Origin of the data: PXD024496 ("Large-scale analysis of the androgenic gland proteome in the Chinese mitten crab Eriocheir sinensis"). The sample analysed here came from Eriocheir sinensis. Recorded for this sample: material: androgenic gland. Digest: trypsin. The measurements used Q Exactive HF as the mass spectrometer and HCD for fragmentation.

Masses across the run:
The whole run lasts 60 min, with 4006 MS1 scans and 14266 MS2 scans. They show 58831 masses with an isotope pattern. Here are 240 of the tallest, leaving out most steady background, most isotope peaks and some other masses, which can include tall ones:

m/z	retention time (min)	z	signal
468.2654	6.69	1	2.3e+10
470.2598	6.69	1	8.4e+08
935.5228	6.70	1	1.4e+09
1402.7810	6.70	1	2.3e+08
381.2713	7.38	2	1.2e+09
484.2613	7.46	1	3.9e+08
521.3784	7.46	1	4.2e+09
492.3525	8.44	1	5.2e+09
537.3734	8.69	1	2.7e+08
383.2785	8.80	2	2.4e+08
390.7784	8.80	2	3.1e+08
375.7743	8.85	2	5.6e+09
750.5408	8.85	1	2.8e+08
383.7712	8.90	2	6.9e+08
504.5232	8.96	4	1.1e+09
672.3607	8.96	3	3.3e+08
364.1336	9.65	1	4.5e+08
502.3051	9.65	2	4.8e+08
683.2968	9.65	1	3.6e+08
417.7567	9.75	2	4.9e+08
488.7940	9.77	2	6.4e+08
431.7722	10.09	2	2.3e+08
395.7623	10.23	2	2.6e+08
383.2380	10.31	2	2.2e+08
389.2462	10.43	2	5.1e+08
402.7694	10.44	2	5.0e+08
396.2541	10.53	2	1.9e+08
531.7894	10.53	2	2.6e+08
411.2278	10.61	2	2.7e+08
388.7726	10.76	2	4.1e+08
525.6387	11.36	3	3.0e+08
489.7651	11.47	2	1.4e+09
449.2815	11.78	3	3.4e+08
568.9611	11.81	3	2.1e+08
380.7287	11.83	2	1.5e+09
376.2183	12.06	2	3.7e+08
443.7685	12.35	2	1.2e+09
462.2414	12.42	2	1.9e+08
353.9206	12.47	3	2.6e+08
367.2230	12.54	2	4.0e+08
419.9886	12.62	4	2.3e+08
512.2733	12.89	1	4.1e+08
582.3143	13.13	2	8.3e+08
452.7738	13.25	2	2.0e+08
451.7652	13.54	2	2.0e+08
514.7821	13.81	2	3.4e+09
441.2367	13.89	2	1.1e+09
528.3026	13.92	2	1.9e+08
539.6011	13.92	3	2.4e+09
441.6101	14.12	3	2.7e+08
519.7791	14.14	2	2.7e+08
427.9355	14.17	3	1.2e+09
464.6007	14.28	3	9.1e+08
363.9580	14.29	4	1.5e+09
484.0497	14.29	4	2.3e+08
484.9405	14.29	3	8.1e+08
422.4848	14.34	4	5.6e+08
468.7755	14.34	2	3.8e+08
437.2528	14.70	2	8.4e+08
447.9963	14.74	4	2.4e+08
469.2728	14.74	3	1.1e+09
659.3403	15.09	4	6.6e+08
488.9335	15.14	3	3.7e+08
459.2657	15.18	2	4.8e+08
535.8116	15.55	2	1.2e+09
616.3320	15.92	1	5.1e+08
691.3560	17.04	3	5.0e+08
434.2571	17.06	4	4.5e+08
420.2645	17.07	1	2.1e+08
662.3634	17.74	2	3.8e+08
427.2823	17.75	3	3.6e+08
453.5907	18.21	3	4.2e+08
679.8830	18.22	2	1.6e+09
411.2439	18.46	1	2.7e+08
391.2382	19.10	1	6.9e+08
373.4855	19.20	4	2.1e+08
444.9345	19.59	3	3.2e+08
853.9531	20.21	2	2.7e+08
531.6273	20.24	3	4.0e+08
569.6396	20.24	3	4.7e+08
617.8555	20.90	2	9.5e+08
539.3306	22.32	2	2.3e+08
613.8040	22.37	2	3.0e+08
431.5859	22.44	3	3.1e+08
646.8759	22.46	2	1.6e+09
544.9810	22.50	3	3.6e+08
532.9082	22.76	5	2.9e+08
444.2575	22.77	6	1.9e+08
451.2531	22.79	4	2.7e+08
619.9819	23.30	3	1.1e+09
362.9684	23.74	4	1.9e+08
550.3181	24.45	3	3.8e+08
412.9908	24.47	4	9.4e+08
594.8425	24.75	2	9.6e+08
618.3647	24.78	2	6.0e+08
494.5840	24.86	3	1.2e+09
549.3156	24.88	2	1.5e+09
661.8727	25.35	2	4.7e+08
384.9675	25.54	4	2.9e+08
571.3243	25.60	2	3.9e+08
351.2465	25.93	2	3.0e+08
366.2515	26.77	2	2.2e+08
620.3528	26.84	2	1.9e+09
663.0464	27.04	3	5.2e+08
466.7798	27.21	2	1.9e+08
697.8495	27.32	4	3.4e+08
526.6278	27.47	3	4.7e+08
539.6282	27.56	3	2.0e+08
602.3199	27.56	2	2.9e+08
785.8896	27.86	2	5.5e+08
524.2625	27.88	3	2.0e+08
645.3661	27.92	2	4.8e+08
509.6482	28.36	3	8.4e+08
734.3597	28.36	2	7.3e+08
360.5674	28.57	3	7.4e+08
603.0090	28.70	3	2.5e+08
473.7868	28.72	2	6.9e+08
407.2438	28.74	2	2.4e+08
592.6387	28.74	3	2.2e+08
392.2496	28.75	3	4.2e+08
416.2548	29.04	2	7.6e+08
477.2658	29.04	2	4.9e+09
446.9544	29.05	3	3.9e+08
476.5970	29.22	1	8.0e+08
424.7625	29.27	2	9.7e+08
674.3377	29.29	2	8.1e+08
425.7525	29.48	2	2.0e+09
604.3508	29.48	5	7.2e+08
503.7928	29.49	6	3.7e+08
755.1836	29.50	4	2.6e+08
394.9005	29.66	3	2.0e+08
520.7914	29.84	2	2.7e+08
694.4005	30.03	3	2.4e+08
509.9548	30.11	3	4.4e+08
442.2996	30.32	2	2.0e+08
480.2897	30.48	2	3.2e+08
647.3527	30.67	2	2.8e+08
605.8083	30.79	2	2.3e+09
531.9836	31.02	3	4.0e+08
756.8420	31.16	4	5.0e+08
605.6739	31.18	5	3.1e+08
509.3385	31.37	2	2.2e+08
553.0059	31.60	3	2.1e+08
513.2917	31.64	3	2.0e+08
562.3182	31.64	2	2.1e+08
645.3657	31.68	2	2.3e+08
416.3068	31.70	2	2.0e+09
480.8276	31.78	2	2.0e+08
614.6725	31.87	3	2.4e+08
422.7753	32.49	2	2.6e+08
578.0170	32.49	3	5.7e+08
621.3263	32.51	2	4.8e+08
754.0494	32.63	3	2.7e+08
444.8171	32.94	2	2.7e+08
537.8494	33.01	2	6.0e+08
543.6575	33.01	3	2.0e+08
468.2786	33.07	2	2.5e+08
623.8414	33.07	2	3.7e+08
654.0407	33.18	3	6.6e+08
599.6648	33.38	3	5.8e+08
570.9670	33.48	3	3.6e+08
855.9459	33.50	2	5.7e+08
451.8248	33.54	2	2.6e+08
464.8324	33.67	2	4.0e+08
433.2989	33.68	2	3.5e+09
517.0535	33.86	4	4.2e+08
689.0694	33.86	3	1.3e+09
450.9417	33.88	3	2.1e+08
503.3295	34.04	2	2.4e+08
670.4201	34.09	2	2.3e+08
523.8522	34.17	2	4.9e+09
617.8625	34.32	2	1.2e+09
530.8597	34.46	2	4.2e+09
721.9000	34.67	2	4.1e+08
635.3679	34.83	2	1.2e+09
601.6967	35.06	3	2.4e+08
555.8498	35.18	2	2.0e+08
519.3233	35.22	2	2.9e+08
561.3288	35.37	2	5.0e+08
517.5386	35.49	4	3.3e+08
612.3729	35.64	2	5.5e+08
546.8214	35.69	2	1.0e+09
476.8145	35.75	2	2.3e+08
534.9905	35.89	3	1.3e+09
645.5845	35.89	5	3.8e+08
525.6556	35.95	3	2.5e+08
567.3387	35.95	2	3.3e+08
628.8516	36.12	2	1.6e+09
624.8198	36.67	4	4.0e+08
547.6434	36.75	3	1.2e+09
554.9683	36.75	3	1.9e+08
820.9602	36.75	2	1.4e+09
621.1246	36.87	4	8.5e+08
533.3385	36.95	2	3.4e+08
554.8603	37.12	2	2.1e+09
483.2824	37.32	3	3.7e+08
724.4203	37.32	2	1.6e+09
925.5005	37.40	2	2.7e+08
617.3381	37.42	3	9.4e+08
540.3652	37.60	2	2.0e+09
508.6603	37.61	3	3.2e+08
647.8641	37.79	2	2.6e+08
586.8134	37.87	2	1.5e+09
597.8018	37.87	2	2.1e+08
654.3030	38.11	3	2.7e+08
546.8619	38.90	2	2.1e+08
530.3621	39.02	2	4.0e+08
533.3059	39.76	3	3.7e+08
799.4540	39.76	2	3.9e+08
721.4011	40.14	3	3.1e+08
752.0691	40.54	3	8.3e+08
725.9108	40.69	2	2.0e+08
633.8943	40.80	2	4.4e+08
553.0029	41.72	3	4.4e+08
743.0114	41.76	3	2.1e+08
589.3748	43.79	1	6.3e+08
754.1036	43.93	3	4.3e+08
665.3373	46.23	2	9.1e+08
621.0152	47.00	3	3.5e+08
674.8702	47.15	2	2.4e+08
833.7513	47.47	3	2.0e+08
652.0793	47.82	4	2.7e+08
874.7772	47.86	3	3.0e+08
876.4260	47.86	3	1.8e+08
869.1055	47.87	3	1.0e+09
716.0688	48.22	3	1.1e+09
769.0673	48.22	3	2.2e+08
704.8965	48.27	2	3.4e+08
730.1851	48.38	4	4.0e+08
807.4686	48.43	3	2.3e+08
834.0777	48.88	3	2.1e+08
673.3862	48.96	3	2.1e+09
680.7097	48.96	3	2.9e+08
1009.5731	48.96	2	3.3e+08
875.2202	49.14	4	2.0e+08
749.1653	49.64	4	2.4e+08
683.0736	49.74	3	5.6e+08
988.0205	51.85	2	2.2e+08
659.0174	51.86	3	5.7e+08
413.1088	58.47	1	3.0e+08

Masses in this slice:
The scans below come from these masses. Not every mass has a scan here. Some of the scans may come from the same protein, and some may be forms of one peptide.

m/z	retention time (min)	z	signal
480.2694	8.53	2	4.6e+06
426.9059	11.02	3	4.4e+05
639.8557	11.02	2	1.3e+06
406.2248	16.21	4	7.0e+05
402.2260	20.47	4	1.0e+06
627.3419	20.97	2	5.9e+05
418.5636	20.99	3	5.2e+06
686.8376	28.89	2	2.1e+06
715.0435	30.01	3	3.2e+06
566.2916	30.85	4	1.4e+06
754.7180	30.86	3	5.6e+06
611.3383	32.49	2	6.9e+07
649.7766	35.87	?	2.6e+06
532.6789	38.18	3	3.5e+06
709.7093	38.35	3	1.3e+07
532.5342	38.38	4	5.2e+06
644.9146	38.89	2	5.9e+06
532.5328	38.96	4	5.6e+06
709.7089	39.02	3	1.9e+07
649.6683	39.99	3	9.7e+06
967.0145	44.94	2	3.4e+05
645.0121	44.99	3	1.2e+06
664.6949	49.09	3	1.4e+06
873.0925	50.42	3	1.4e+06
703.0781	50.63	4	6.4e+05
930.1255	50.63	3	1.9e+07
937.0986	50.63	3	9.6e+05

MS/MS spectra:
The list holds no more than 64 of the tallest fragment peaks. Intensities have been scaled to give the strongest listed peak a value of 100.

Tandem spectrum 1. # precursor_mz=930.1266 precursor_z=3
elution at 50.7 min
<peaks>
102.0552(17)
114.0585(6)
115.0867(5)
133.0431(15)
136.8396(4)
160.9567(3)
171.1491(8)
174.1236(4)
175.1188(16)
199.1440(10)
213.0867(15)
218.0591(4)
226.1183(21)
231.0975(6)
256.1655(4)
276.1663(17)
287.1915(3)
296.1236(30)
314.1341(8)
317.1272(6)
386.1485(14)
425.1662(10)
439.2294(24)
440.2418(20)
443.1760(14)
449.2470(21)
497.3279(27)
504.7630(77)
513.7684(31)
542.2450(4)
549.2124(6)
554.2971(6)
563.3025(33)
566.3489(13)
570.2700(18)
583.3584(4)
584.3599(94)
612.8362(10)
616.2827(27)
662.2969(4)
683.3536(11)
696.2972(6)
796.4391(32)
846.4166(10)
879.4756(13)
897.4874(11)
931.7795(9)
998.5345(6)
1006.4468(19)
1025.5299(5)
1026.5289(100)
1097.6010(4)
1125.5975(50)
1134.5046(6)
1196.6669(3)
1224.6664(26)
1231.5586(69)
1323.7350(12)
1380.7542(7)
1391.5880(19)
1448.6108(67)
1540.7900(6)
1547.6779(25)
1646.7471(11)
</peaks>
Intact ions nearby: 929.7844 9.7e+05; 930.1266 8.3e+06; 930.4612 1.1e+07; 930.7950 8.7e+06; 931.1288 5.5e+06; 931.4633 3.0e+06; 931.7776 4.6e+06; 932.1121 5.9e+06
Matches:
1) (tmt)-GPLSPDTEVVVGC(cam)P(ox)QC(cam)YLMYTR via the M+1 peak: 90%
From: Triosephosphate isomerase (E2IQA7, Eriocheir sinensis)
Peak labels:
  175.1188 y1
  276.1663 y2
  439.2294 y3
  570.2700 y4
  683.3536 y5
  846.4166 y6
  1006.4468 y7
  1134.5046 y8
  287.1915 b1
  497.3279 b3
  584.3599 b4
  796.4391 b6
  897.4874 b7
  1026.5289 b8
  1125.5975 b9
  1224.6664 b10
  1323.7350 b11
  1380.7542 b12
  1540.7900 b13
  566.3489 b4-H2O
  879.4756 b7-H2O
  998.5345 a8
  1097.6010 a9
  1196.6669 a10
  171.1491 internal VV-CO
  199.1440 internal VV
  213.0867 internal PD
  218.0591 internal GC(cam)
  231.0975 internal TE
  256.1655 internal VVG
  296.1236 internal PDT-H2O
  314.1341 internal PDT
  317.1272 internal VGC(cam)
  443.1760 internal PDTE
  542.2450 internal PDTEV
  102.0552 imm. E
  133.0431 imm. C(cam)

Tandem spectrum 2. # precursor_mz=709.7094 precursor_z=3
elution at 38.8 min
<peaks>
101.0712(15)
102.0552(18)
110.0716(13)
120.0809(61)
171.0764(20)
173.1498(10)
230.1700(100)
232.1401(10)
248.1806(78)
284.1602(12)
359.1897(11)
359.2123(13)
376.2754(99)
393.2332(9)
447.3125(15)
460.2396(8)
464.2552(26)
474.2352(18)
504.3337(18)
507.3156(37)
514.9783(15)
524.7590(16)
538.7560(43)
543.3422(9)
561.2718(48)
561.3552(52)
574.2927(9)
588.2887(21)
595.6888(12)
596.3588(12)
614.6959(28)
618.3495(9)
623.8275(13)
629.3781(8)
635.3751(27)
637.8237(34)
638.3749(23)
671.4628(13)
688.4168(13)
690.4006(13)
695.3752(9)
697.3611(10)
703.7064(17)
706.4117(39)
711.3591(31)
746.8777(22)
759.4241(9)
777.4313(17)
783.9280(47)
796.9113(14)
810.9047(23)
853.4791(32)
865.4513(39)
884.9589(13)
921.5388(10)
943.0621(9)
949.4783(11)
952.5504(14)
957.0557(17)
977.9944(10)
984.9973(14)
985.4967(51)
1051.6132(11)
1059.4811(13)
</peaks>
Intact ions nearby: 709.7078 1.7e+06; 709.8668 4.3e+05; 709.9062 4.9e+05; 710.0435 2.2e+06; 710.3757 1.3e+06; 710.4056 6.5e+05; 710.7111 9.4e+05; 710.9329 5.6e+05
Matches:
1) (tmt)-ESN(deam)RTEEVVFAQMK(tmt): 98%
From: Triosephosphate isomerase (E2IQA7, Eriocheir sinensis)
Peak labels:
  376.2754 y1
  507.3156 y2
  635.3751 y3
  706.4117 y4
  853.4791 y5
  952.5504 y6
  1051.6132 y7
  783.9280 y11 2+
  884.9589 y13 2+
  359.2123 b1
  561.2718 b3
  359.1897 b4 2+
  474.2352 b6 2+
  538.7560 b7 2+
  588.2887 b8 2+
  637.8237 b9 2+
  711.3591 b10 2+
  746.8777 b11 2+
  810.9047 b12 2+
  618.3495 y3-NH3
  697.3611 y10-NH3 2+
  1059.4811 b7-NH3
  703.7064 precursor-H2O 3+
  101.0712 imm. Q
  102.0552 imm. E
  120.0809 imm. F
  230.1700 intact tag

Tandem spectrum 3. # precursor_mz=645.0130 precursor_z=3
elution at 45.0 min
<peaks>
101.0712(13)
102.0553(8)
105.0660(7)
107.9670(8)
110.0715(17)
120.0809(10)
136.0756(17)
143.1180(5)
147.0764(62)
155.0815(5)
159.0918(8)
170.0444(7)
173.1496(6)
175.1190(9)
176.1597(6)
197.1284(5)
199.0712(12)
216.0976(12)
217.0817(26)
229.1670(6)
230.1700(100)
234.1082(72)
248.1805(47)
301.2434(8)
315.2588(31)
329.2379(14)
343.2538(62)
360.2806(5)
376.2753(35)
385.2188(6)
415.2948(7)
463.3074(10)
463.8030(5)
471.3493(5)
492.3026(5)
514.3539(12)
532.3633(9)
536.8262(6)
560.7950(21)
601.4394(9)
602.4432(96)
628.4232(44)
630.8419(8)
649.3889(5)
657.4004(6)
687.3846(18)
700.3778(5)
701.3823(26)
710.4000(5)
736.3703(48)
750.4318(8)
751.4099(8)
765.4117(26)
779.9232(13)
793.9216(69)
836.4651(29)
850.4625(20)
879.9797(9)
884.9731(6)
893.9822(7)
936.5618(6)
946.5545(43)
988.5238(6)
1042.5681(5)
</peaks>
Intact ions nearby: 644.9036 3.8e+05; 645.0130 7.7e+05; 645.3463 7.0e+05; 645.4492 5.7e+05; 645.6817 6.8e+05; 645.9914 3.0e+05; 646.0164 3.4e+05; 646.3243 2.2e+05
Matches:
1) (tmt)-VYEDIRDPALQGLSQ: 99%
From: Hemocyanin subunit 6 (K4EJG5, Eriocheir sinensis)
Peak labels:
  147.0764 y1
  234.1082 y2
  329.2379 b1
  492.3026 b2
  736.3703 b4
  560.7950 b7 2+
  701.3823 b10 2+
  765.4117 b11 2+
  793.9216 b12 2+
  850.4625 b13 2+
  893.9822 b14 2+
  216.0976 y2-H2O
  217.0817 y2-NH3
  988.5238 b6-NH3
  884.9731 b14-H2O 2+
  301.2434 a1
  385.2188 internal DIR
  101.0712 imm. Q
  102.0553 imm. E
  136.0756 imm. Y
  230.1700 intact tag

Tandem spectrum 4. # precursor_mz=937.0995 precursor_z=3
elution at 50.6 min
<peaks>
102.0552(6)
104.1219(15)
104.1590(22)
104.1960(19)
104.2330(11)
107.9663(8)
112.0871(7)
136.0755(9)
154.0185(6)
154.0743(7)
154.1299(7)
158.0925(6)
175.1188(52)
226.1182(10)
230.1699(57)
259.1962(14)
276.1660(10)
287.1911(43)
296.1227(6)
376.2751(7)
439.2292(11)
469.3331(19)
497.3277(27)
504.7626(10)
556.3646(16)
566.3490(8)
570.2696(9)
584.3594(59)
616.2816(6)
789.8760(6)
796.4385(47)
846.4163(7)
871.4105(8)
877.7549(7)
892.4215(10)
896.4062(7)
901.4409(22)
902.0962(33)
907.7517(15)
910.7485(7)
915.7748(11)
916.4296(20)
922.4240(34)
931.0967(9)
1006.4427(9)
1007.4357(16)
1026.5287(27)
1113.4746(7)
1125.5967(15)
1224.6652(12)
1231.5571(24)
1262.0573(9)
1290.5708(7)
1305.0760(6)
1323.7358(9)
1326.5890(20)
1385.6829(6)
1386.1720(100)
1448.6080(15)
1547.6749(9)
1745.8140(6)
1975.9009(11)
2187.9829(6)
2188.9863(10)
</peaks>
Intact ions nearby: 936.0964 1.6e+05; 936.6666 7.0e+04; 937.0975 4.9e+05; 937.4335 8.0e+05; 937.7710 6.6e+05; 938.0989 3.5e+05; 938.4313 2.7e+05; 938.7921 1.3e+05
Matches:
1) (tmt)-GPLSPDTEVVVGC(cam)PQC(cam)YLMYTR, carrying a calcium ion in place of two protons (+37.947 Da) at an undetermined site: 90%
From: Triosephosphate isomerase (E2IQA7, Eriocheir sinensis)
Peak labels:
  175.1188 y1
  276.1660 y2
  439.2292 y3
  570.2696 y4
  846.4163 y6
  1006.4427 y7
  1231.5571 y9
  616.2816 y9 2+
  1448.6080 y11
  1547.6749 y12
  1745.8140 y14
  1007.4357 y16 2+
  1113.4746 y18 2+
  1262.0573 y21 2+
  287.1911 b1
  497.3277 b3
  584.3594 b4
  796.4385 b6
  158.0925 y1-NH3
  566.3490 b4-H2O
  259.1962 a1
  469.3331 a3
  556.3646 a4
  931.0967 precursor-H2O 3+
  226.1182 internal PQ
  112.0871 imm. R-NH3
  136.0755 imm. Y
  230.1699 intact tag

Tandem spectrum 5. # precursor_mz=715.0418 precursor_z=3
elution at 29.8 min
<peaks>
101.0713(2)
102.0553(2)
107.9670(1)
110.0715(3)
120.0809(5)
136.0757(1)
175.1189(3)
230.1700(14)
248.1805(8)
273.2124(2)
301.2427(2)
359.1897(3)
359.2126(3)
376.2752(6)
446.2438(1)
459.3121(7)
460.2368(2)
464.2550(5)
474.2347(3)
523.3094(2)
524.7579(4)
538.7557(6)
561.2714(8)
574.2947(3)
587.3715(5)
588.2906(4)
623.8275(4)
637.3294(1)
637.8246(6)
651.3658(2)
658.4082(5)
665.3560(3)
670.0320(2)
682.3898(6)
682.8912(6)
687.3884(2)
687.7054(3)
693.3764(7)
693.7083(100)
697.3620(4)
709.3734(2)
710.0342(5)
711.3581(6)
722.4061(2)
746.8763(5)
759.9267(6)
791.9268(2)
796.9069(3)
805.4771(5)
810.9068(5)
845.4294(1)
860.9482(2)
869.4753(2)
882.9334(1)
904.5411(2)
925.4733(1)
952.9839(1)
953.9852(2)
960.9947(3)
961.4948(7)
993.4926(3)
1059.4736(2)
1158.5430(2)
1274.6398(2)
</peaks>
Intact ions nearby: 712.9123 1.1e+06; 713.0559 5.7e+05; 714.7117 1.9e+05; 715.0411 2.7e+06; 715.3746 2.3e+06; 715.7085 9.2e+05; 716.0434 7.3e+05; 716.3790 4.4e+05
Compared with scan 2, the neutral mass is about 16.00 Da heavier. The peaks in common include scan 2's b6 2+, b7 2+, b8 2+, b9 2+, b10 2+, b11 2+, b12 2+ and y1. Shifted by that mass, divided by the ion's charge: that scan's y2 to 523.3094, y3 to 651.3658, y4 to 722.4061, y5 to 869.4753, y11 2+ to 791.9268.
Matches:
1) (tmt)-ESN(deam)RTEEVVFAQM(ox)K(tmt): 99%
From: Triosephosphate isomerase (E2IQA7, Eriocheir sinensis)
Peak labels:
  376.2752 y1
  523.3094 y2
  651.3658 y3
  722.4061 y4
  869.4753 y5
  791.9268 y11 2+
  359.2126 b1
  446.2438 b2
  561.2714 b3
  359.1897 b4 2+
  474.2347 b6 2+
  538.7557 b7 2+
  588.2906 b8 2+
  1274.6398 b9
  637.8246 b9 2+
  711.3581 b10 2+
  746.8763 b11 2+
  810.9068 b12 2+
  459.3121 y2-CH4SO
  587.3715 y3-CH4SO
  658.4082 y4-CH4SO
  805.4771 y5-CH4SO
  904.5411 y6-CH4SO
  759.9267 y11-CH4SO 2+
  1059.4736 b7-NH3
  1158.5430 b8-NH3
  693.7083 precursor-CH4SO 3+
  101.0713 imm. Q
  102.0553 imm. E
  120.0809 imm. F
  230.1700 intact tag

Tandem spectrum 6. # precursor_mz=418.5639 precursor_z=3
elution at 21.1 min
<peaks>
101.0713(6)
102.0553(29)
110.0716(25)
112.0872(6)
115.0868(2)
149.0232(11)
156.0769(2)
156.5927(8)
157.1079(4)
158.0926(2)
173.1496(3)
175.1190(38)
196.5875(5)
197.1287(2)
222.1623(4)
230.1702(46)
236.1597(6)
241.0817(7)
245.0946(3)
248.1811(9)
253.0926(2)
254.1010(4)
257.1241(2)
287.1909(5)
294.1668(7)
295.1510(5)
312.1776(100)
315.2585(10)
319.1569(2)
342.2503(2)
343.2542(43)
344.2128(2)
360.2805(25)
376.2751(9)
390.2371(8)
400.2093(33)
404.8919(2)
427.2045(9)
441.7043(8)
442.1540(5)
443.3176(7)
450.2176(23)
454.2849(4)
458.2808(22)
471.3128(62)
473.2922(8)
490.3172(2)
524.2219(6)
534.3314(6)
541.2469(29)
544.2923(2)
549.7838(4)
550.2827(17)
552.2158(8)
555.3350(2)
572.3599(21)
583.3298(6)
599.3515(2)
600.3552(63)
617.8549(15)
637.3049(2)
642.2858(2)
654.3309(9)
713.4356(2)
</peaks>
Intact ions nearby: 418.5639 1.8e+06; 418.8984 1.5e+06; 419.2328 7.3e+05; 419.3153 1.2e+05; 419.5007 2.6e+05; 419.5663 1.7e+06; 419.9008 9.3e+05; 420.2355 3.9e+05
Matches:
1) (tmt)-LQELNDHR: 99%
From: Hemocyanin subunit 6 (K4EJG5, Eriocheir sinensis)
Peak labels:
  175.1190 y1
  312.1776 y2
  156.5927 y2 2+
  427.2045 y3
  541.2469 y4
  654.3309 y5
  343.2542 b1
  471.3128 b2
  600.3552 b3
  713.4356 b4
  157.1079 y1-H2O
  158.0926 y1-NH3
  294.1668 y2-H2O
  295.1510 y2-NH3
  524.2219 y4-NH3
  637.3049 y5-NH3
  319.1569 y5-NH3 2+
  454.2849 b2-NH3
  583.3298 b3-NH3
  315.2585 a1
  443.3176 a2
  572.3599 a3
  253.0926 internal DH
  101.0713 imm. Q
  102.0553 imm. E
  110.0716 imm. H
  112.0872 imm. R-NH3
  230.1702 intact tag

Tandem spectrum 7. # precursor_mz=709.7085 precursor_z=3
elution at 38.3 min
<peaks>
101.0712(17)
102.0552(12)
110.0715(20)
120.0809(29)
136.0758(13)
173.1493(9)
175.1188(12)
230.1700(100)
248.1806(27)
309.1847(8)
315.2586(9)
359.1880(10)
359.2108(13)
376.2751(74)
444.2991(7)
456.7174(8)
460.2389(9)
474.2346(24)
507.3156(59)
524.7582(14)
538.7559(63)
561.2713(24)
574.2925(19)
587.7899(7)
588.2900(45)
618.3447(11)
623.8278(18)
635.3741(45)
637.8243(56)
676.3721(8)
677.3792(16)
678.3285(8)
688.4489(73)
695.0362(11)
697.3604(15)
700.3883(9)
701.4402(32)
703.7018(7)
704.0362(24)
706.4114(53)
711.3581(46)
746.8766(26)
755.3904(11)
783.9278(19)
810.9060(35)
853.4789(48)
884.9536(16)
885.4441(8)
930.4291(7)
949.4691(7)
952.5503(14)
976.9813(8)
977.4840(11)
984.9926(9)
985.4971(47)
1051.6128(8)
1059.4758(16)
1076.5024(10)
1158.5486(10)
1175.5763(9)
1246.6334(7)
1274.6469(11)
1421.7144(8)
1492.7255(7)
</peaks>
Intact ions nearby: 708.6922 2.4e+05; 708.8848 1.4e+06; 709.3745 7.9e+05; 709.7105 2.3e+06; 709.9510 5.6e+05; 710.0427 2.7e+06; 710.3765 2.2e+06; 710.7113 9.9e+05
Same precursor as scan 2. Shared peaks include scan 2's y2, y3, y4, y5, y6, y7, y11 2+ and y13 2+.
Matches:
1) (tmt)-ESN(deam)RTEEVVFAQMK(tmt): 98%
From: Triosephosphate isomerase (E2IQA7, Eriocheir sinensis)
Peak labels:
  376.2751 y1
  507.3156 y2
  635.3741 y3
  706.4114 y4
  853.4789 y5
  952.5503 y6
  1051.6128 y7
  783.9278 y11 2+
  884.9536 y13 2+
  359.2108 b1
  561.2713 b3
  359.1880 b4 2+
  474.2346 b6 2+
  1076.5024 b7
  538.7559 b7 2+
  1175.5763 b8
  588.2900 b8 2+
  1274.6469 b9
  637.8243 b9 2+
  1421.7144 b10
  711.3581 b10 2+
  746.8766 b11 2+
  810.9060 b12 2+
  618.3447 y3-NH3
  697.3604 y10-NH3 2+
  930.4291 b6-NH3
  1059.4758 b7-NH3
  1158.5486 b8-NH3
  703.7018 precursor-H2O 3+
  704.0362 precursor-NH3 3+
  101.0712 imm. Q
  102.0552 imm. E
  120.0809 imm. F
  230.1700 intact tag

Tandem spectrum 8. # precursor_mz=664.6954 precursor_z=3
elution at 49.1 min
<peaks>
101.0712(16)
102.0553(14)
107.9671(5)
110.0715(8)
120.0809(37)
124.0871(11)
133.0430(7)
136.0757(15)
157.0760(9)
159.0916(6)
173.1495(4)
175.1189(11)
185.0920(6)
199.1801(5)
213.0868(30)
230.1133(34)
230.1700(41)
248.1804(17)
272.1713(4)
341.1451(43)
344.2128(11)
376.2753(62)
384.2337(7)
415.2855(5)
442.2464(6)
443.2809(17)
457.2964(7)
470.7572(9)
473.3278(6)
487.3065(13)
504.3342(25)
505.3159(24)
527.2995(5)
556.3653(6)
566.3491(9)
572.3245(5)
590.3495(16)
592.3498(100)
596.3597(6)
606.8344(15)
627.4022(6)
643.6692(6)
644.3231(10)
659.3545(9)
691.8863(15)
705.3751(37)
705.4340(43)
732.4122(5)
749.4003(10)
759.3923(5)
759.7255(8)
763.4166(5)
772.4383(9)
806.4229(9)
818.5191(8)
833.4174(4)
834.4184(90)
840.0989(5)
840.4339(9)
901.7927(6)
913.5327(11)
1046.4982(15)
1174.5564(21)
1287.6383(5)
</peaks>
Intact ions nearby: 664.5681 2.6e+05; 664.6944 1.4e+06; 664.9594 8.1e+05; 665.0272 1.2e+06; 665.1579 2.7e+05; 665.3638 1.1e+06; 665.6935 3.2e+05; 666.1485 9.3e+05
Matches:
1) (tmt)-NVFDEPDQLISEK(tmt): 99%
From: Triosephosphate isomerase (E2IQA7, Eriocheir sinensis)
Peak labels:
  376.2753 y1
  505.3159 y2
  592.3498 y3
  705.4340 y4
  818.5191 y5
  344.2128 b1
  443.2809 b2
  590.3495 b3
  705.3751 b4
  834.4184 b5
  1046.4982 b7
  1174.5564 b8
  1287.6383 b9
  487.3065 y2-H2O
  415.2855 a2
  806.4229 a5
  185.0920 internal PD-CO
  213.0868 internal PD
  341.1451 internal PDQ
  101.0712 imm. Q
  102.0553 imm. E
  120.0809 imm. F
  230.1700 intact tag

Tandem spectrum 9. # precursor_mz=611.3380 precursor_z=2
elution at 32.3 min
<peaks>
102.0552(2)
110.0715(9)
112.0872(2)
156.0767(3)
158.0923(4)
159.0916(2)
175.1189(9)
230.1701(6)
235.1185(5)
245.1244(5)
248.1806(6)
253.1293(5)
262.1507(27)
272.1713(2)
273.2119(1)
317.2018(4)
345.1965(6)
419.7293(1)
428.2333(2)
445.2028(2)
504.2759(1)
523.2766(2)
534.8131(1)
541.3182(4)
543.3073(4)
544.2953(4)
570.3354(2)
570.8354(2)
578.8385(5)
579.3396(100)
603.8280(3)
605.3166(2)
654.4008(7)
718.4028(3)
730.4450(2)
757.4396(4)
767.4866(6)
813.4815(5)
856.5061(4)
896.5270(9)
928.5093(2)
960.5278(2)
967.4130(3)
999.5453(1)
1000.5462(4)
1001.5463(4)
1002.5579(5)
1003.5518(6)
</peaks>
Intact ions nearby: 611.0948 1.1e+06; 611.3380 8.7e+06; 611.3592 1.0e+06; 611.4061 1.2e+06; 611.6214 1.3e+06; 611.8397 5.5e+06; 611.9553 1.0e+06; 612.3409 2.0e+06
Matches:
1) (tmt)-DM(ox)LILESR: 99%
From: Hemocyanin subunit 6 (K4EJG5, Eriocheir sinensis)
Peak labels:
  175.1189 y1
  262.1507 y2
  504.2759 y4
  730.4450 y6
  345.1965 b1
  605.3166 b3
  718.4028 b4
  960.5278 b6
  158.0923 y1-NH3
  245.1244 y2-NH3
  428.2333 b2-CH4SO
  541.3182 b3-CH4SO
  654.4008 b4-CH4SO
  767.4866 b5-CH4SO
  813.4815 b5-H2O
  896.5270 b6-CH4SO
  317.2018 a1
  579.3396 precursor-CH4SO 2+
  102.0552 imm. E
  112.0872 imm. R-NH3
  230.1701 intact tag

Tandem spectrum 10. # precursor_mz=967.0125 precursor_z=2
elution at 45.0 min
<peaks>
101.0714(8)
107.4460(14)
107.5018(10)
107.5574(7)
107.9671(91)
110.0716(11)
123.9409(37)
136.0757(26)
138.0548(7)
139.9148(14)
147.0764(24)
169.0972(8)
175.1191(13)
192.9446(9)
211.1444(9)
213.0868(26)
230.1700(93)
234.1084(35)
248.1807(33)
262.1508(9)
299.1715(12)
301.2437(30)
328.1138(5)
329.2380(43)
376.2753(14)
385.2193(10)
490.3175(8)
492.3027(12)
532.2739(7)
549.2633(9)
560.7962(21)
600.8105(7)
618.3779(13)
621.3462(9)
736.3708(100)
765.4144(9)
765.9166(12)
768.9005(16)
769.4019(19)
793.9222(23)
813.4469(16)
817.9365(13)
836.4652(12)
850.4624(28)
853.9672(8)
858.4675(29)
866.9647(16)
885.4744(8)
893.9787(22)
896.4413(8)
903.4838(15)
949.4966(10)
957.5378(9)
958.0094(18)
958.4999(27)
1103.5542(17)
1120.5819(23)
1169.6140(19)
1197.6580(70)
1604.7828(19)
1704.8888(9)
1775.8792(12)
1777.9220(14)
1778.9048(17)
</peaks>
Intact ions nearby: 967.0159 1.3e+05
Same neutral mass as scan 3, at another charge and at about the same time. Shared peaks include scan 3's b4, b7 2+, b11 2+, b12 2+, b13 2+, b14 2+, y1 and y2.
Matches:
1) (tmt)-VYEDIRDPALQGLSQ: 99%
From: Hemocyanin subunit 6 (K4EJG5, Eriocheir sinensis)
Peak labels:
  147.0764 y1
  234.1084 y2
  532.2739 y5
  813.4469 y8
  1197.6580 y11
  1604.7828 y14
  329.2380 b1
  492.3027 b2
  621.3462 b3
  736.3708 b4
  1120.5819 b7
  560.7962 b7 2+
  765.4144 b11 2+
  793.9222 b12 2+
  850.4624 b13 2+
  893.9787 b14 2+
  1103.5542 b7-NH3
  600.8105 b8-NH3 2+
  885.4744 b14-NH3 2+
  301.2437 a1
  958.0094 precursor-H2O 2+
  958.4999 precursor-NH3 2+
  169.0972 internal PA
  213.0868 internal DP
  299.1715 internal LQG
  385.2193 internal DIR
  101.0714 imm. Q
  136.0757 imm. Y
  230.1700 intact tag
  765.9166 b11 2+ isotope

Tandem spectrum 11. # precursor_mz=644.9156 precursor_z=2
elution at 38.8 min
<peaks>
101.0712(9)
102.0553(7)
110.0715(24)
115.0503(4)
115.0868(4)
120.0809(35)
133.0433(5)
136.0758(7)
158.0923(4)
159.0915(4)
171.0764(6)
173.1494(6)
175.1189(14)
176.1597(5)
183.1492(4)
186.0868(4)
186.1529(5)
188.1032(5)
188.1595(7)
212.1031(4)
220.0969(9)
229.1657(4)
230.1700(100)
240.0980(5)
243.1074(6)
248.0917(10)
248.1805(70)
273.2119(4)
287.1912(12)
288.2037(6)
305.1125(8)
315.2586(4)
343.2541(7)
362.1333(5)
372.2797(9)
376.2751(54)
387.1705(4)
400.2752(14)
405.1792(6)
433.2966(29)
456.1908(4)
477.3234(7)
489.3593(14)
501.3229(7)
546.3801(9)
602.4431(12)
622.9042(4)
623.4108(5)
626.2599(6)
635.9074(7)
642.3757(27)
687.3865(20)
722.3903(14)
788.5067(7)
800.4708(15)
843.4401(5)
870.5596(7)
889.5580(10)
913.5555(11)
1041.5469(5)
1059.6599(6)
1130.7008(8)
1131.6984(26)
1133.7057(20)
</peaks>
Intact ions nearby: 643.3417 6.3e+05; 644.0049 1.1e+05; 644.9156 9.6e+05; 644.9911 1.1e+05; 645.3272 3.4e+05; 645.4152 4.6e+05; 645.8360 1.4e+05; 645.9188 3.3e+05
Matches:
1) (tmt)-GLTGEIIK(tmt): 98%
From: Nucleoside diphosphate kinase (E7CHR6, Eriocheir sinensis)
Peak labels:
  376.2751 y1
  489.3593 y2
  602.4431 y3
  788.5067 y5
  889.5580 y6
  287.1912 b1
  400.2752 b2
  501.3229 b3
  687.3865 b5
  800.4708 b6
  913.5555 b7
  372.2797 a2
  635.9074 precursor-H2O 2+
  102.0553 imm. E
  230.1700 intact tag

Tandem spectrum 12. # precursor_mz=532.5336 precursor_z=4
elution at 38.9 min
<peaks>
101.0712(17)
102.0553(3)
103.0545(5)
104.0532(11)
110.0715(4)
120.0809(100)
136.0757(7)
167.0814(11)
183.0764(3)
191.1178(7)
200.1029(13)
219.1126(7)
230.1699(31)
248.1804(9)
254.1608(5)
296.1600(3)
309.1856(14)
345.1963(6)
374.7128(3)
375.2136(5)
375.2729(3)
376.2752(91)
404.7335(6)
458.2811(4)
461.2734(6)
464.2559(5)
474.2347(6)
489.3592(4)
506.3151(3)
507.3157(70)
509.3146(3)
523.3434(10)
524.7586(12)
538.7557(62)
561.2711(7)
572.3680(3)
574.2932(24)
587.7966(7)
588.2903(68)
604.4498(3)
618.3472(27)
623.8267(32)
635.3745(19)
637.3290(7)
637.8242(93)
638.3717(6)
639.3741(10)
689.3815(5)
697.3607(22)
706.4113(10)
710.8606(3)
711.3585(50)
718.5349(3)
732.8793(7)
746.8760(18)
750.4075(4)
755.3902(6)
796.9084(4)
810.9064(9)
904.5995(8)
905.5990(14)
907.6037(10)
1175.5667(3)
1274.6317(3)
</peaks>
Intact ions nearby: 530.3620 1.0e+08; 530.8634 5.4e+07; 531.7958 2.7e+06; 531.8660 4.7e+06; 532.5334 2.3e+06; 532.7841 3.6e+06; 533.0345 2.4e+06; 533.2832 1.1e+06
Same neutral mass as scan 2, in a different charge state and at about the same time. Recurring here: that scan's b9 2+, b10 2+, b11 2+, b12 2+, y1, y2, y3 and y4.
Matches:
1) (tmt)-ESN(deam)RTEEVVFAQMK(tmt): 95%
From: Triosephosphate isomerase (E2IQA7, Eriocheir sinensis)
Peak labels:
  376.2752 y1
  507.3157 y2
  254.1608 y2 2+
  635.3745 y3
  706.4113 y4
  561.2711 b3
  474.2347 b6 2+
  538.7557 b7 2+
  1175.5667 b8
  588.2903 b8 2+
  1274.6317 b9
  637.8242 b9 2+
  711.3585 b10 2+
  746.8760 b11 2+
  810.9064 b12 2+
  618.3472 y3-NH3
  689.3815 y4-NH3
  345.1963 y4-NH3 2+
  697.3607 y10-NH3 2+
  191.1178 internal FA-CO
  200.1029 internal AQ
  219.1126 internal FA
  101.0712 imm. Q
  102.0553 imm. E
  104.0532 imm. M
  120.0809 imm. F
  230.1699 intact tag

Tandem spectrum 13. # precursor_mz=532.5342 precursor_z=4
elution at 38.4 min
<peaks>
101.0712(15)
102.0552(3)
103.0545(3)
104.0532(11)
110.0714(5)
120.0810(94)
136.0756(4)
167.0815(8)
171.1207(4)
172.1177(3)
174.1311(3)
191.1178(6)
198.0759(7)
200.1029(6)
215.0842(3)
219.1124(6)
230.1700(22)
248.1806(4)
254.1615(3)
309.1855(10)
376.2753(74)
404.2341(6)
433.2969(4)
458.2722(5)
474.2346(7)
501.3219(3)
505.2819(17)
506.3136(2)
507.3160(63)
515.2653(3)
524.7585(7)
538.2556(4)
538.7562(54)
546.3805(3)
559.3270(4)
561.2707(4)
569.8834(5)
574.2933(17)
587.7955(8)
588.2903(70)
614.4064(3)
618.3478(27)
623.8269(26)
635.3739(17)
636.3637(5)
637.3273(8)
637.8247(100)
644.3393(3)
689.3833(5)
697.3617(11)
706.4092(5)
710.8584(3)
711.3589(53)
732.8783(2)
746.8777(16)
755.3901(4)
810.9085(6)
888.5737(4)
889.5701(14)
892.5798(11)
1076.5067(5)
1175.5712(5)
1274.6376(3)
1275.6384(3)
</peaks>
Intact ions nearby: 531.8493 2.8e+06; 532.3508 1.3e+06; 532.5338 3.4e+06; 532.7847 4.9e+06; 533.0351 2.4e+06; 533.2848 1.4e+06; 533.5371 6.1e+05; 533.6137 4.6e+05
Same neutral mass as scan 2, at another charge and at about the same time. The peaks in common include that scan's b9 2+, b10 2+, b11 2+, b12 2+, y1, y2, y3 and y4.
Matches:
1) (tmt)-ESN(deam)RTEEVVFAQMK(tmt): 95%
From: Triosephosphate isomerase (E2IQA7, Eriocheir sinensis)
Peak labels:
  376.2753 y1
  507.3160 y2
  254.1615 y2 2+
  635.3739 y3
  706.4092 y4
  561.2707 b3
  474.2346 b6 2+
  1076.5067 b7
  538.7562 b7 2+
  1175.5712 b8
  588.2903 b8 2+
  1274.6376 b9
  637.8247 b9 2+
  711.3589 b10 2+
  746.8777 b11 2+
  810.9085 b12 2+
  618.3478 y3-NH3
  689.3833 y4-NH3
  697.3617 y10-NH3 2+
  191.1178 internal FA-CO
  200.1029 internal AQ
  219.1124 internal FA
  101.0712 imm. Q
  102.0552 imm. E
  104.0532 imm. M
  120.0810 imm. F
  230.1700 intact tag
  1275.6384 b9 isotope

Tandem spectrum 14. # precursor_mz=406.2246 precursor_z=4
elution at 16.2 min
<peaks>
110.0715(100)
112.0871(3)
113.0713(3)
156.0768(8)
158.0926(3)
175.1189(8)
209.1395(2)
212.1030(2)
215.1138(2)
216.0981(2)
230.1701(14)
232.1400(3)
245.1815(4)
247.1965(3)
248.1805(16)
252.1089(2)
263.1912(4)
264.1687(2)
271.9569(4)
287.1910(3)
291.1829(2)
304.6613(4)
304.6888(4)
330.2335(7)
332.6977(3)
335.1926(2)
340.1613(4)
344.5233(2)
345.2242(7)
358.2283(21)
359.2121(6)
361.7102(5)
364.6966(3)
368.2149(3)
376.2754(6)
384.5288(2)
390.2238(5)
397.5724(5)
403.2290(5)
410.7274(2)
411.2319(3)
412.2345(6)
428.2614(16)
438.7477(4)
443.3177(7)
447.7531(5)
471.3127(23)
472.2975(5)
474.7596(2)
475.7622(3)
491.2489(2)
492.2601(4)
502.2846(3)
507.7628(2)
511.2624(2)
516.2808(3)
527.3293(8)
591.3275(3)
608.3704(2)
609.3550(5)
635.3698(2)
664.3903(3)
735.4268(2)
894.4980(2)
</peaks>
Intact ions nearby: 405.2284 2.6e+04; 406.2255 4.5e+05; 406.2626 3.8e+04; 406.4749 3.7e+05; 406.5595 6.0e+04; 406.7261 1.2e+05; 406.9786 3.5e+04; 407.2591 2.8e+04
Matches:
1) (tmt)-GALHNTAHVM(ox)LGR: 99%
From: Hemocyanin subunit 6 (K4EJG5, Eriocheir sinensis)
Peak labels:
  175.1189 y1
  232.1400 y2
  345.2242 y3
  492.2601 y4
  591.3275 y5
  364.6966 y6 2+
  507.7628 y9 2+
  384.5288 y10 3+
  287.1910 b1
  358.2283 b2
  471.3127 b3
  608.3704 b4
  304.6888 b4 2+
  361.7102 b5 2+
  412.2345 b6 2+
  894.4980 b7
  447.7531 b7 2+
  516.2808 b8 2+
  344.5233 b8 3+
  158.0926 y1-NH3
  215.1138 y2-NH3
  428.2614 y4-CH4SO
  527.3293 y5-CH4SO
  664.3903 y6-CH4SO
  332.6977 y6-CH4SO 2+
  735.4268 y7-CH4SO
  475.7622 y9-CH4SO 2+
  403.2290 b6-H2O 2+
  438.7477 b7-H2O 2+
  330.2335 a2
  443.3177 a3
  390.2238 precursor-CH4SO 4+
  216.0981 internal NT
  252.1089 internal HN
  110.0715 imm. H
  112.0871 imm. R-NH3
  230.1701 intact tag

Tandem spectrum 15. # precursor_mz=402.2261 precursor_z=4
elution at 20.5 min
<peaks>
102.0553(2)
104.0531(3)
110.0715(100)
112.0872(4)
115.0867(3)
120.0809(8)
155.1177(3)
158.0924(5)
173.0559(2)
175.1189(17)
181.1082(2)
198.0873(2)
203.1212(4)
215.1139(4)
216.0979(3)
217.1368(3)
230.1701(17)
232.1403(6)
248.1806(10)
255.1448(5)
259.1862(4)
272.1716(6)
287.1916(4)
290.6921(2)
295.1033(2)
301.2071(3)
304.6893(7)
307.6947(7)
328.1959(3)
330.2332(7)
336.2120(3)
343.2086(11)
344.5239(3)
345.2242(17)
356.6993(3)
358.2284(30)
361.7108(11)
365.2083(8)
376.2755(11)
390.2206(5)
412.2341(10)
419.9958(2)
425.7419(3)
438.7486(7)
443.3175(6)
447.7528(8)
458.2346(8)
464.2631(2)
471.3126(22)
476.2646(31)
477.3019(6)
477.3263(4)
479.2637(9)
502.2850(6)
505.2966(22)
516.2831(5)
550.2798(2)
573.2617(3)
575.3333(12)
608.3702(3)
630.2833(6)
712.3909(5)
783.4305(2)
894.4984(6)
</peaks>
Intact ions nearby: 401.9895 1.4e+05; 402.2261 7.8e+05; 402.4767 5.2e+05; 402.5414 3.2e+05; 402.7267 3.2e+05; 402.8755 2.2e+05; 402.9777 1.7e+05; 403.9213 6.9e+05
Relative to scan 14, the neutral mass is about 15.99 Da lighter. The peaks in common include scan 14's b6 2+, b7, b7 2+, b8 2+, b8 3+, y1, y2 and y3. Moved by the same mass, divided by the ion's charge: that scan's y4 to 476.2646, y5 to 575.3333, y6 2+ to 356.6993.
Matches:
1) (tmt)-GALHNTAHVMLGR: 99%
From: Hemocyanin subunit 6 (K4EJG5, Eriocheir sinensis)
Peak labels:
  175.1189 y1
  232.1403 y2
  345.2242 y3
  476.2646 y4
  575.3333 y5
  712.3909 y6
  356.6993 y6 2+
  783.4305 y7
  287.1916 b1
  358.2284 b2
  471.3126 b3
  608.3702 b4
  304.6893 b4 2+
  361.7108 b5 2+
  412.2341 b6 2+
  894.4984 b7
  447.7528 b7 2+
  516.2831 b8 2+
  344.5239 b8 3+
  158.0924 y1-NH3
  215.1139 y2-NH3
  328.1959 y3-NH3
  438.7486 b7-H2O 2+
  330.2332 a2
  443.3175 a3
  198.0873 internal NT-H2O
  216.0979 internal NT
  104.0531 imm. M
  110.0715 imm. H
  112.0872 imm. R-NH3
  230.1701 intact tag

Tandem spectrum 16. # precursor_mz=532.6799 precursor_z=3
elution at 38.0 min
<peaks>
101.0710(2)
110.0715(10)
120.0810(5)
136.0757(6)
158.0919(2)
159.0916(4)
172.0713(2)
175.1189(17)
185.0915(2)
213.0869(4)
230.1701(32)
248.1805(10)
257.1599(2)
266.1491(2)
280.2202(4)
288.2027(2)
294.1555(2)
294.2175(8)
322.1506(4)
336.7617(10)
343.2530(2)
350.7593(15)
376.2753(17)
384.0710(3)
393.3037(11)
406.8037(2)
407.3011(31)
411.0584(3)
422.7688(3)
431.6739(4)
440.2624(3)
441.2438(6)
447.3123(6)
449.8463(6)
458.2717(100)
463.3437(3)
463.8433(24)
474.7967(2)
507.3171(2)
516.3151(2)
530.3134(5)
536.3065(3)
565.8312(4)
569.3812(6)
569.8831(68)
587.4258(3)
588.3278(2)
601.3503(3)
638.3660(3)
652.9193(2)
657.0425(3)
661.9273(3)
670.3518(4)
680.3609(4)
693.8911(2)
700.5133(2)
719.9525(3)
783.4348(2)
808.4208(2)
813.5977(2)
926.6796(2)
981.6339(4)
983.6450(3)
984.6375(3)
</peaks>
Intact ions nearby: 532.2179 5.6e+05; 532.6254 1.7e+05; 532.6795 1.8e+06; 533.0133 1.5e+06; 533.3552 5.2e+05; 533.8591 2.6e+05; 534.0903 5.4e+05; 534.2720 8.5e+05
Matches:
1) (tmt)-K(tmt)ILLNIEHR via the M+2 peak: 90%
From: Serine/threonine-protein kinase TOR (mTOR, A0A8K1YT57, Eriocheir sinensis)
Peak labels:
  175.1189 y1
  587.4258 b1
  294.2175 b1 2+
  700.5133 b2
  350.7593 b2 2+
  813.5977 b3
  407.3011 b3 2+
  926.6796 b4
  463.8433 b4 2+
  158.0919 y1-NH3
  110.0715 imm. H
  230.1701 intact tag

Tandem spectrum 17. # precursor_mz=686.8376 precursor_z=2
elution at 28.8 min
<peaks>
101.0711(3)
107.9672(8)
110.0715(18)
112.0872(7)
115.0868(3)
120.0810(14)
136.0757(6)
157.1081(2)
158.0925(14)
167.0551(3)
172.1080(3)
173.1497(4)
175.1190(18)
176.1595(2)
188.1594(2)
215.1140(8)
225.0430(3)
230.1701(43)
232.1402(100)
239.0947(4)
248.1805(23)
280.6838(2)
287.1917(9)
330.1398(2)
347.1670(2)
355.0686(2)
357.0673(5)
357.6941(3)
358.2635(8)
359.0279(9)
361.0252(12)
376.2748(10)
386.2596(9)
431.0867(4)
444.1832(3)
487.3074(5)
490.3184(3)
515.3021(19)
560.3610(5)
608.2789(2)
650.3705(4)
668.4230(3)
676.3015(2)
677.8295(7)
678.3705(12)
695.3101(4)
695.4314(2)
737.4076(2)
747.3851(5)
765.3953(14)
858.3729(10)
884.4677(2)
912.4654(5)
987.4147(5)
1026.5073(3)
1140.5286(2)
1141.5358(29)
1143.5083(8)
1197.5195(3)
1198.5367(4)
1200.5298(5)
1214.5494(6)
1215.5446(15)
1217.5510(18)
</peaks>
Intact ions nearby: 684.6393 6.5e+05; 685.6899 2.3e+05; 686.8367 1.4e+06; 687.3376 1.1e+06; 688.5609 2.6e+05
Matches:
1) (tmt)-GVEYSFNDGR: 99%
From: Hemocyanin subunit 6 (K4EJG5, Eriocheir sinensis)
Peak labels:
  175.1190 y1
  232.1402 y2
  347.1670 y3
  608.2789 y5
  695.3101 y6
  858.3729 y7
  987.4147 y8
  287.1917 b1
  386.2596 b2
  515.3021 b3
  678.3705 b4
  765.3953 b5
  912.4654 b6
  1026.5073 b7
  1141.5358 b8
  157.1081 y1-H2O
  158.0925 y1-NH3
  215.1140 y2-NH3
  330.1398 y3-NH3
  444.1832 y4-NH3
  747.3851 b5-H2O
  358.2635 a2
  487.3074 a3
  650.3705 a4
  737.4076 a5
  884.4677 a6
  677.8295 precursor-H2O 2+
  112.0872 imm. R-NH3
  120.0810 imm. F
  136.0757 imm. Y
  230.1701 intact tag

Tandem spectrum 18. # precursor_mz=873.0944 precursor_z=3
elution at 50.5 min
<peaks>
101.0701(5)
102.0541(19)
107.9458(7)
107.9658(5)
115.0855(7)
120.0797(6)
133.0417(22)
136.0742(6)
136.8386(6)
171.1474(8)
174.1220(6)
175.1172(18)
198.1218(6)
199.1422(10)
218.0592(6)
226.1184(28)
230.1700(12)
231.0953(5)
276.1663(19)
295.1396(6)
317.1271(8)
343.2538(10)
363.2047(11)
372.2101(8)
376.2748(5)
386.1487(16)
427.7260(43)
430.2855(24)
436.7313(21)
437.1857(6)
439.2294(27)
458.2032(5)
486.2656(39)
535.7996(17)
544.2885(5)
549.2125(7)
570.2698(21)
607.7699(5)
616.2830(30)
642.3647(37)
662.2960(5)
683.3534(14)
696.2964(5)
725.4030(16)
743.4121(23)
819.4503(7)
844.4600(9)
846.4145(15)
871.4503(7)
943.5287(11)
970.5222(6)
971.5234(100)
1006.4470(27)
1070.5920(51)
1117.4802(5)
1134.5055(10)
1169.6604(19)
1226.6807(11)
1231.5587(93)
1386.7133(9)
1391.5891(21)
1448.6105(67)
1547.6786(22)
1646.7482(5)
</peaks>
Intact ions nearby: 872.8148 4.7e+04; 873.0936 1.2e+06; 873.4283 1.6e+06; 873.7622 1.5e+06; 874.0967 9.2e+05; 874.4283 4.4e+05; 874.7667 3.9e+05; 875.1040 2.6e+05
Relative to scan 4, this peptide measures about 192.02 Da lighter. Recurring here: that scan's y3, y4, y6, y7, y9, y9 2+, y11 and y12.
Matches:
1) (tmt)-LSPDTEVVVGC(cam)PQC(cam)YLMYTR: 99%
From: Triosephosphate isomerase (E2IQA7, Eriocheir sinensis)
Peak labels:
  175.1172 y1
  276.1663 y2
  439.2294 y3
  570.2698 y4
  683.3534 y5
  846.4145 y6
  1006.4470 y7
  1134.5055 y8
  1231.5587 y9
  616.2830 y9 2+
  1391.5891 y10
  696.2964 y10 2+
  1448.6105 y11
  1547.6786 y12
  1646.7482 y13
  343.2538 b1
  430.2855 b2
  642.3647 b4
  743.4121 b5
  971.5234 b7
  1070.5920 b8
  1169.6604 b9
  1226.6807 b10
  1386.7133 b11
  1117.4802 y8-NH3
  607.7699 y9-NH3 2+
  725.4030 b5-H2O
  943.5287 a7
  171.1474 internal VV-CO
  198.1218 internal PQ-CO
  199.1422 internal VV
  218.0592 internal GC(cam)
  226.1184 internal PQ
  231.0953 internal TE
  317.1271 internal VGC(cam)
  386.1487 internal C(cam)PQ
  437.1857 internal C(cam)YL
  549.2125 internal PQC(cam)Y
  662.2960 internal PQC(cam)YL
  101.0701 imm. Q
  102.0541 imm. E
  133.0417 imm. C(cam)
  136.0742 imm. Y
  230.1700 intact tag

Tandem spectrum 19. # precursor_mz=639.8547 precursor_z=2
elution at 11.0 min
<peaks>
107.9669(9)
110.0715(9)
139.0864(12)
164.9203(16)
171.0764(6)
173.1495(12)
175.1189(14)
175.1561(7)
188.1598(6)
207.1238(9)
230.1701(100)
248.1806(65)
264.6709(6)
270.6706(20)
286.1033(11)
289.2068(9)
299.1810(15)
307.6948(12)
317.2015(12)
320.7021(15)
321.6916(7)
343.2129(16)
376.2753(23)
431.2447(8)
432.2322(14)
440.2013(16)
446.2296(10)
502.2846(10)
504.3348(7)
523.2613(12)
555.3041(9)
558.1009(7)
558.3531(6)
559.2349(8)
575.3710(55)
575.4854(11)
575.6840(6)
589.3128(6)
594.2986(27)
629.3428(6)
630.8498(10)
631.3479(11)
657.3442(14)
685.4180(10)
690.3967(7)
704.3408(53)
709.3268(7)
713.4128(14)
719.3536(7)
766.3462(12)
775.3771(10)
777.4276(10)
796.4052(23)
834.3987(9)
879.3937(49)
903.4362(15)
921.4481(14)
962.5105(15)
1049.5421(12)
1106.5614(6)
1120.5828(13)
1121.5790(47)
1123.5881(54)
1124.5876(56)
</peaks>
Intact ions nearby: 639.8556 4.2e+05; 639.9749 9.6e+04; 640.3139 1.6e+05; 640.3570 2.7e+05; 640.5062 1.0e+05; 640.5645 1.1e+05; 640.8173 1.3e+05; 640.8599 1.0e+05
Matches:
1) (tmt)-SGGASDAQK(tmt): 99%
From: Hemocyanin subunit 6 (K4EJG5, Eriocheir sinensis)
Peak labels:
  376.2753 y1
  504.3348 y2
  575.3710 y3
  690.3967 y4
  777.4276 y5
  962.5105 y8
  317.2015 b1
  431.2447 b3
  502.2846 b4
  589.3128 b5
  704.3408 b6
  775.3771 b7
  903.4362 b8
  289.2068 a1
  630.8498 precursor-H2O 2+
  631.3479 precursor-NH3 2+
  230.1701 intact tag

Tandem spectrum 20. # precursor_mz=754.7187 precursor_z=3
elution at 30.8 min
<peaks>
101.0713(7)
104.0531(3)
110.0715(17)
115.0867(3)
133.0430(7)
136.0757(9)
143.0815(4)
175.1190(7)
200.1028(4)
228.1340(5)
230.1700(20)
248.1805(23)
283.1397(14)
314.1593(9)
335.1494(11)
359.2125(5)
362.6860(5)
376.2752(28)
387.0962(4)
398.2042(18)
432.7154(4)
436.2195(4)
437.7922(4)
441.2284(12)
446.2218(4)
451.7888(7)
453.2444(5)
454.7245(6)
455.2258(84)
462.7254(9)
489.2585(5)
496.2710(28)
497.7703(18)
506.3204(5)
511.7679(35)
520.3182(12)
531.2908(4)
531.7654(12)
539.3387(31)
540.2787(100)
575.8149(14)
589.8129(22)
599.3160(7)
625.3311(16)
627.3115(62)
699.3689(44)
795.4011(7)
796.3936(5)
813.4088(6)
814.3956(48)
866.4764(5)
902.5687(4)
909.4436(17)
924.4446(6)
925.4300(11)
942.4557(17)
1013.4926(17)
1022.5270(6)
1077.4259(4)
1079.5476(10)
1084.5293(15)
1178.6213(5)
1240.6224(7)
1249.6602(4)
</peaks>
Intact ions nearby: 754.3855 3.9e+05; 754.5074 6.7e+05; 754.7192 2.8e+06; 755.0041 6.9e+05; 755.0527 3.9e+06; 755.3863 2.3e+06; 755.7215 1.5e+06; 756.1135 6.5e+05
Matches:
1) (tmt)-EHMPANIGVAAQN(deam)C(cam)YK(tmt): 90%
2) (tmt)-EHMPANIGVAAQ(deam)NC(cam)YK(tmt): 5%
The fragments leave the site open.
From: Triosephosphate isomerase (E2IQA7, Eriocheir sinensis)
Peak labels under the best match:
  376.2752 y1
  539.3387 y2
  699.3689 y3
  814.3956 y4
  942.4557 y5
  1013.4926 y6
  1084.5293 y7
  1240.6224 y9
  359.2125 b1
  496.2710 b2
  627.3115 b3
  314.1593 b3 2+
  362.6860 b4 2+
  795.4011 b5
  398.2042 b5 2+
  909.4436 b6
  455.2258 b6 2+
  1022.5270 b7
  511.7679 b7 2+
  1079.5476 b8
  540.2787 b8 2+
  1178.6213 b9
  589.8129 b9 2+
  1249.6602 b10
  625.3311 b10 2+
  925.4300 y5-NH3
  446.2218 b6-H2O 2+
  531.7654 b8-NH3 2+
  599.3160 a3
  115.0867 internal AA-CO
  143.0815 internal AA
  200.1028 internal AQ
  228.1340 internal NI
  283.1397 internal PAN
  453.2444 internal PANIG
  101.0713 imm. Q
  104.0531 imm. M
  110.0715 imm. H
  133.0430 imm. C(cam)
  136.0757 imm. Y
  230.1700 intact tag

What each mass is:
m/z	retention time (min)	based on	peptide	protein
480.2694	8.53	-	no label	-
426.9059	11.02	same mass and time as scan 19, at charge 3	(tmt)-SGGASDAQK(tmt)	Hemocyanin subunit 6 (K4EJG5)
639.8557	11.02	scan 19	(tmt)-SGGASDAQK(tmt)	Hemocyanin subunit 6 (K4EJG5)
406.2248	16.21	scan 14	(tmt)-GALHNTAHVM(ox)LGR	Hemocyanin subunit 6 (K4EJG5)
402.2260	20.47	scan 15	(tmt)-GALHNTAHVMLGR	Hemocyanin subunit 6 (K4EJG5)
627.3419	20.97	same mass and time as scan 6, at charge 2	(tmt)-LQELNDHR	Hemocyanin subunit 6 (K4EJG5)
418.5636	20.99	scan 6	(tmt)-LQELNDHR	Hemocyanin subunit 6 (K4EJG5)
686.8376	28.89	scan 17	(tmt)-GVEYSFNDGR	Hemocyanin subunit 6 (K4EJG5)
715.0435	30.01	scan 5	(tmt)-ESN(deam)RTEEVVFAQM(ox)K(tmt)	Triosephosphate isomerase (E2IQA7)
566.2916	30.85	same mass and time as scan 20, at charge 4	(tmt)-EHMPANIGVAAQN(deam)C(cam)YK(tmt) (site uncertain)	Triosephosphate isomerase (E2IQA7)
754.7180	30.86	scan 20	(tmt)-EHMPANIGVAAQN(deam)C(cam)YK(tmt) (site uncertain)	Triosephosphate isomerase (E2IQA7)
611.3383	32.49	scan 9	(tmt)-DM(ox)LILESR	Hemocyanin subunit 6 (K4EJG5)
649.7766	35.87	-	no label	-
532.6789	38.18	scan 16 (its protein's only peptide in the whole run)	(tmt)-K(tmt)ILLNIEHR via the M+2 peak	mTOR (rests on one peptide)
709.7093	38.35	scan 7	(tmt)-ESN(deam)RTEEVVFAQMK(tmt)	Triosephosphate isomerase (E2IQA7)
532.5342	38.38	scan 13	(tmt)-ESN(deam)RTEEVVFAQMK(tmt)	Triosephosphate isomerase (E2IQA7)
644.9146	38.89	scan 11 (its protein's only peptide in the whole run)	(tmt)-GLTGEIIK(tmt)	Nucleoside diphosphate kinase (E7CHR6) (rests on one peptide)
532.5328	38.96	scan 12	(tmt)-ESN(deam)RTEEVVFAQMK(tmt)	Triosephosphate isomerase (E2IQA7)
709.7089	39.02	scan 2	(tmt)-ESN(deam)RTEEVVFAQMK(tmt)	Triosephosphate isomerase (E2IQA7)
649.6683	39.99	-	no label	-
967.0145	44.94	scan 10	(tmt)-VYEDIRDPALQGLSQ	Hemocyanin subunit 6 (K4EJG5)
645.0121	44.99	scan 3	(tmt)-VYEDIRDPALQGLSQ	Hemocyanin subunit 6 (K4EJG5)
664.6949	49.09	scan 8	(tmt)-NVFDEPDQLISEK(tmt)	Triosephosphate isomerase (E2IQA7)
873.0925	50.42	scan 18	(tmt)-LSPDTEVVVGC(cam)PQC(cam)YLMYTR	Triosephosphate isomerase (E2IQA7)
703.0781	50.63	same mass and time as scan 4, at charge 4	(tmt)-GPLSPDTEVVVGC(cam)PQC(cam)YLMYTR and a calcium ion in place of two protons (+37.947 Da), position not fixed by the fragments	Triosephosphate isomerase (E2IQA7)
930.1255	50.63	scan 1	(tmt)-GPLSPDTEVVVGC(cam)P(ox)QC(cam)YLMYTR via the M+1 peak	Triosephosphate isomerase (E2IQA7)
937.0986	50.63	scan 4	(tmt)-GPLSPDTEVVVGC(cam)PQC(cam)YLMYTR, carrying a calcium ion in place of two protons (+37.947 Da) at an undetermined site	Triosephosphate isomerase (E2IQA7)

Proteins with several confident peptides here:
- Scans 1, 2, 4, 5, 7, 8, 12, 13, 18 and 20: 5 peptides of Triosephosphate isomerase (E2IQA7, Eriocheir sinensis). These scans cover residues 31-68, 100-112 and 135-148 of its 248 residues.
- Scans 3, 6, 9, 10, 14, 15, 17 and 19: 6 peptides of Hemocyanin subunit 6 (K4EJG5, Eriocheir sinensis). These scans cover residues 38-46, 57-71, 91-98, 323-330, 376-388 and 525-534 of its 688 residues.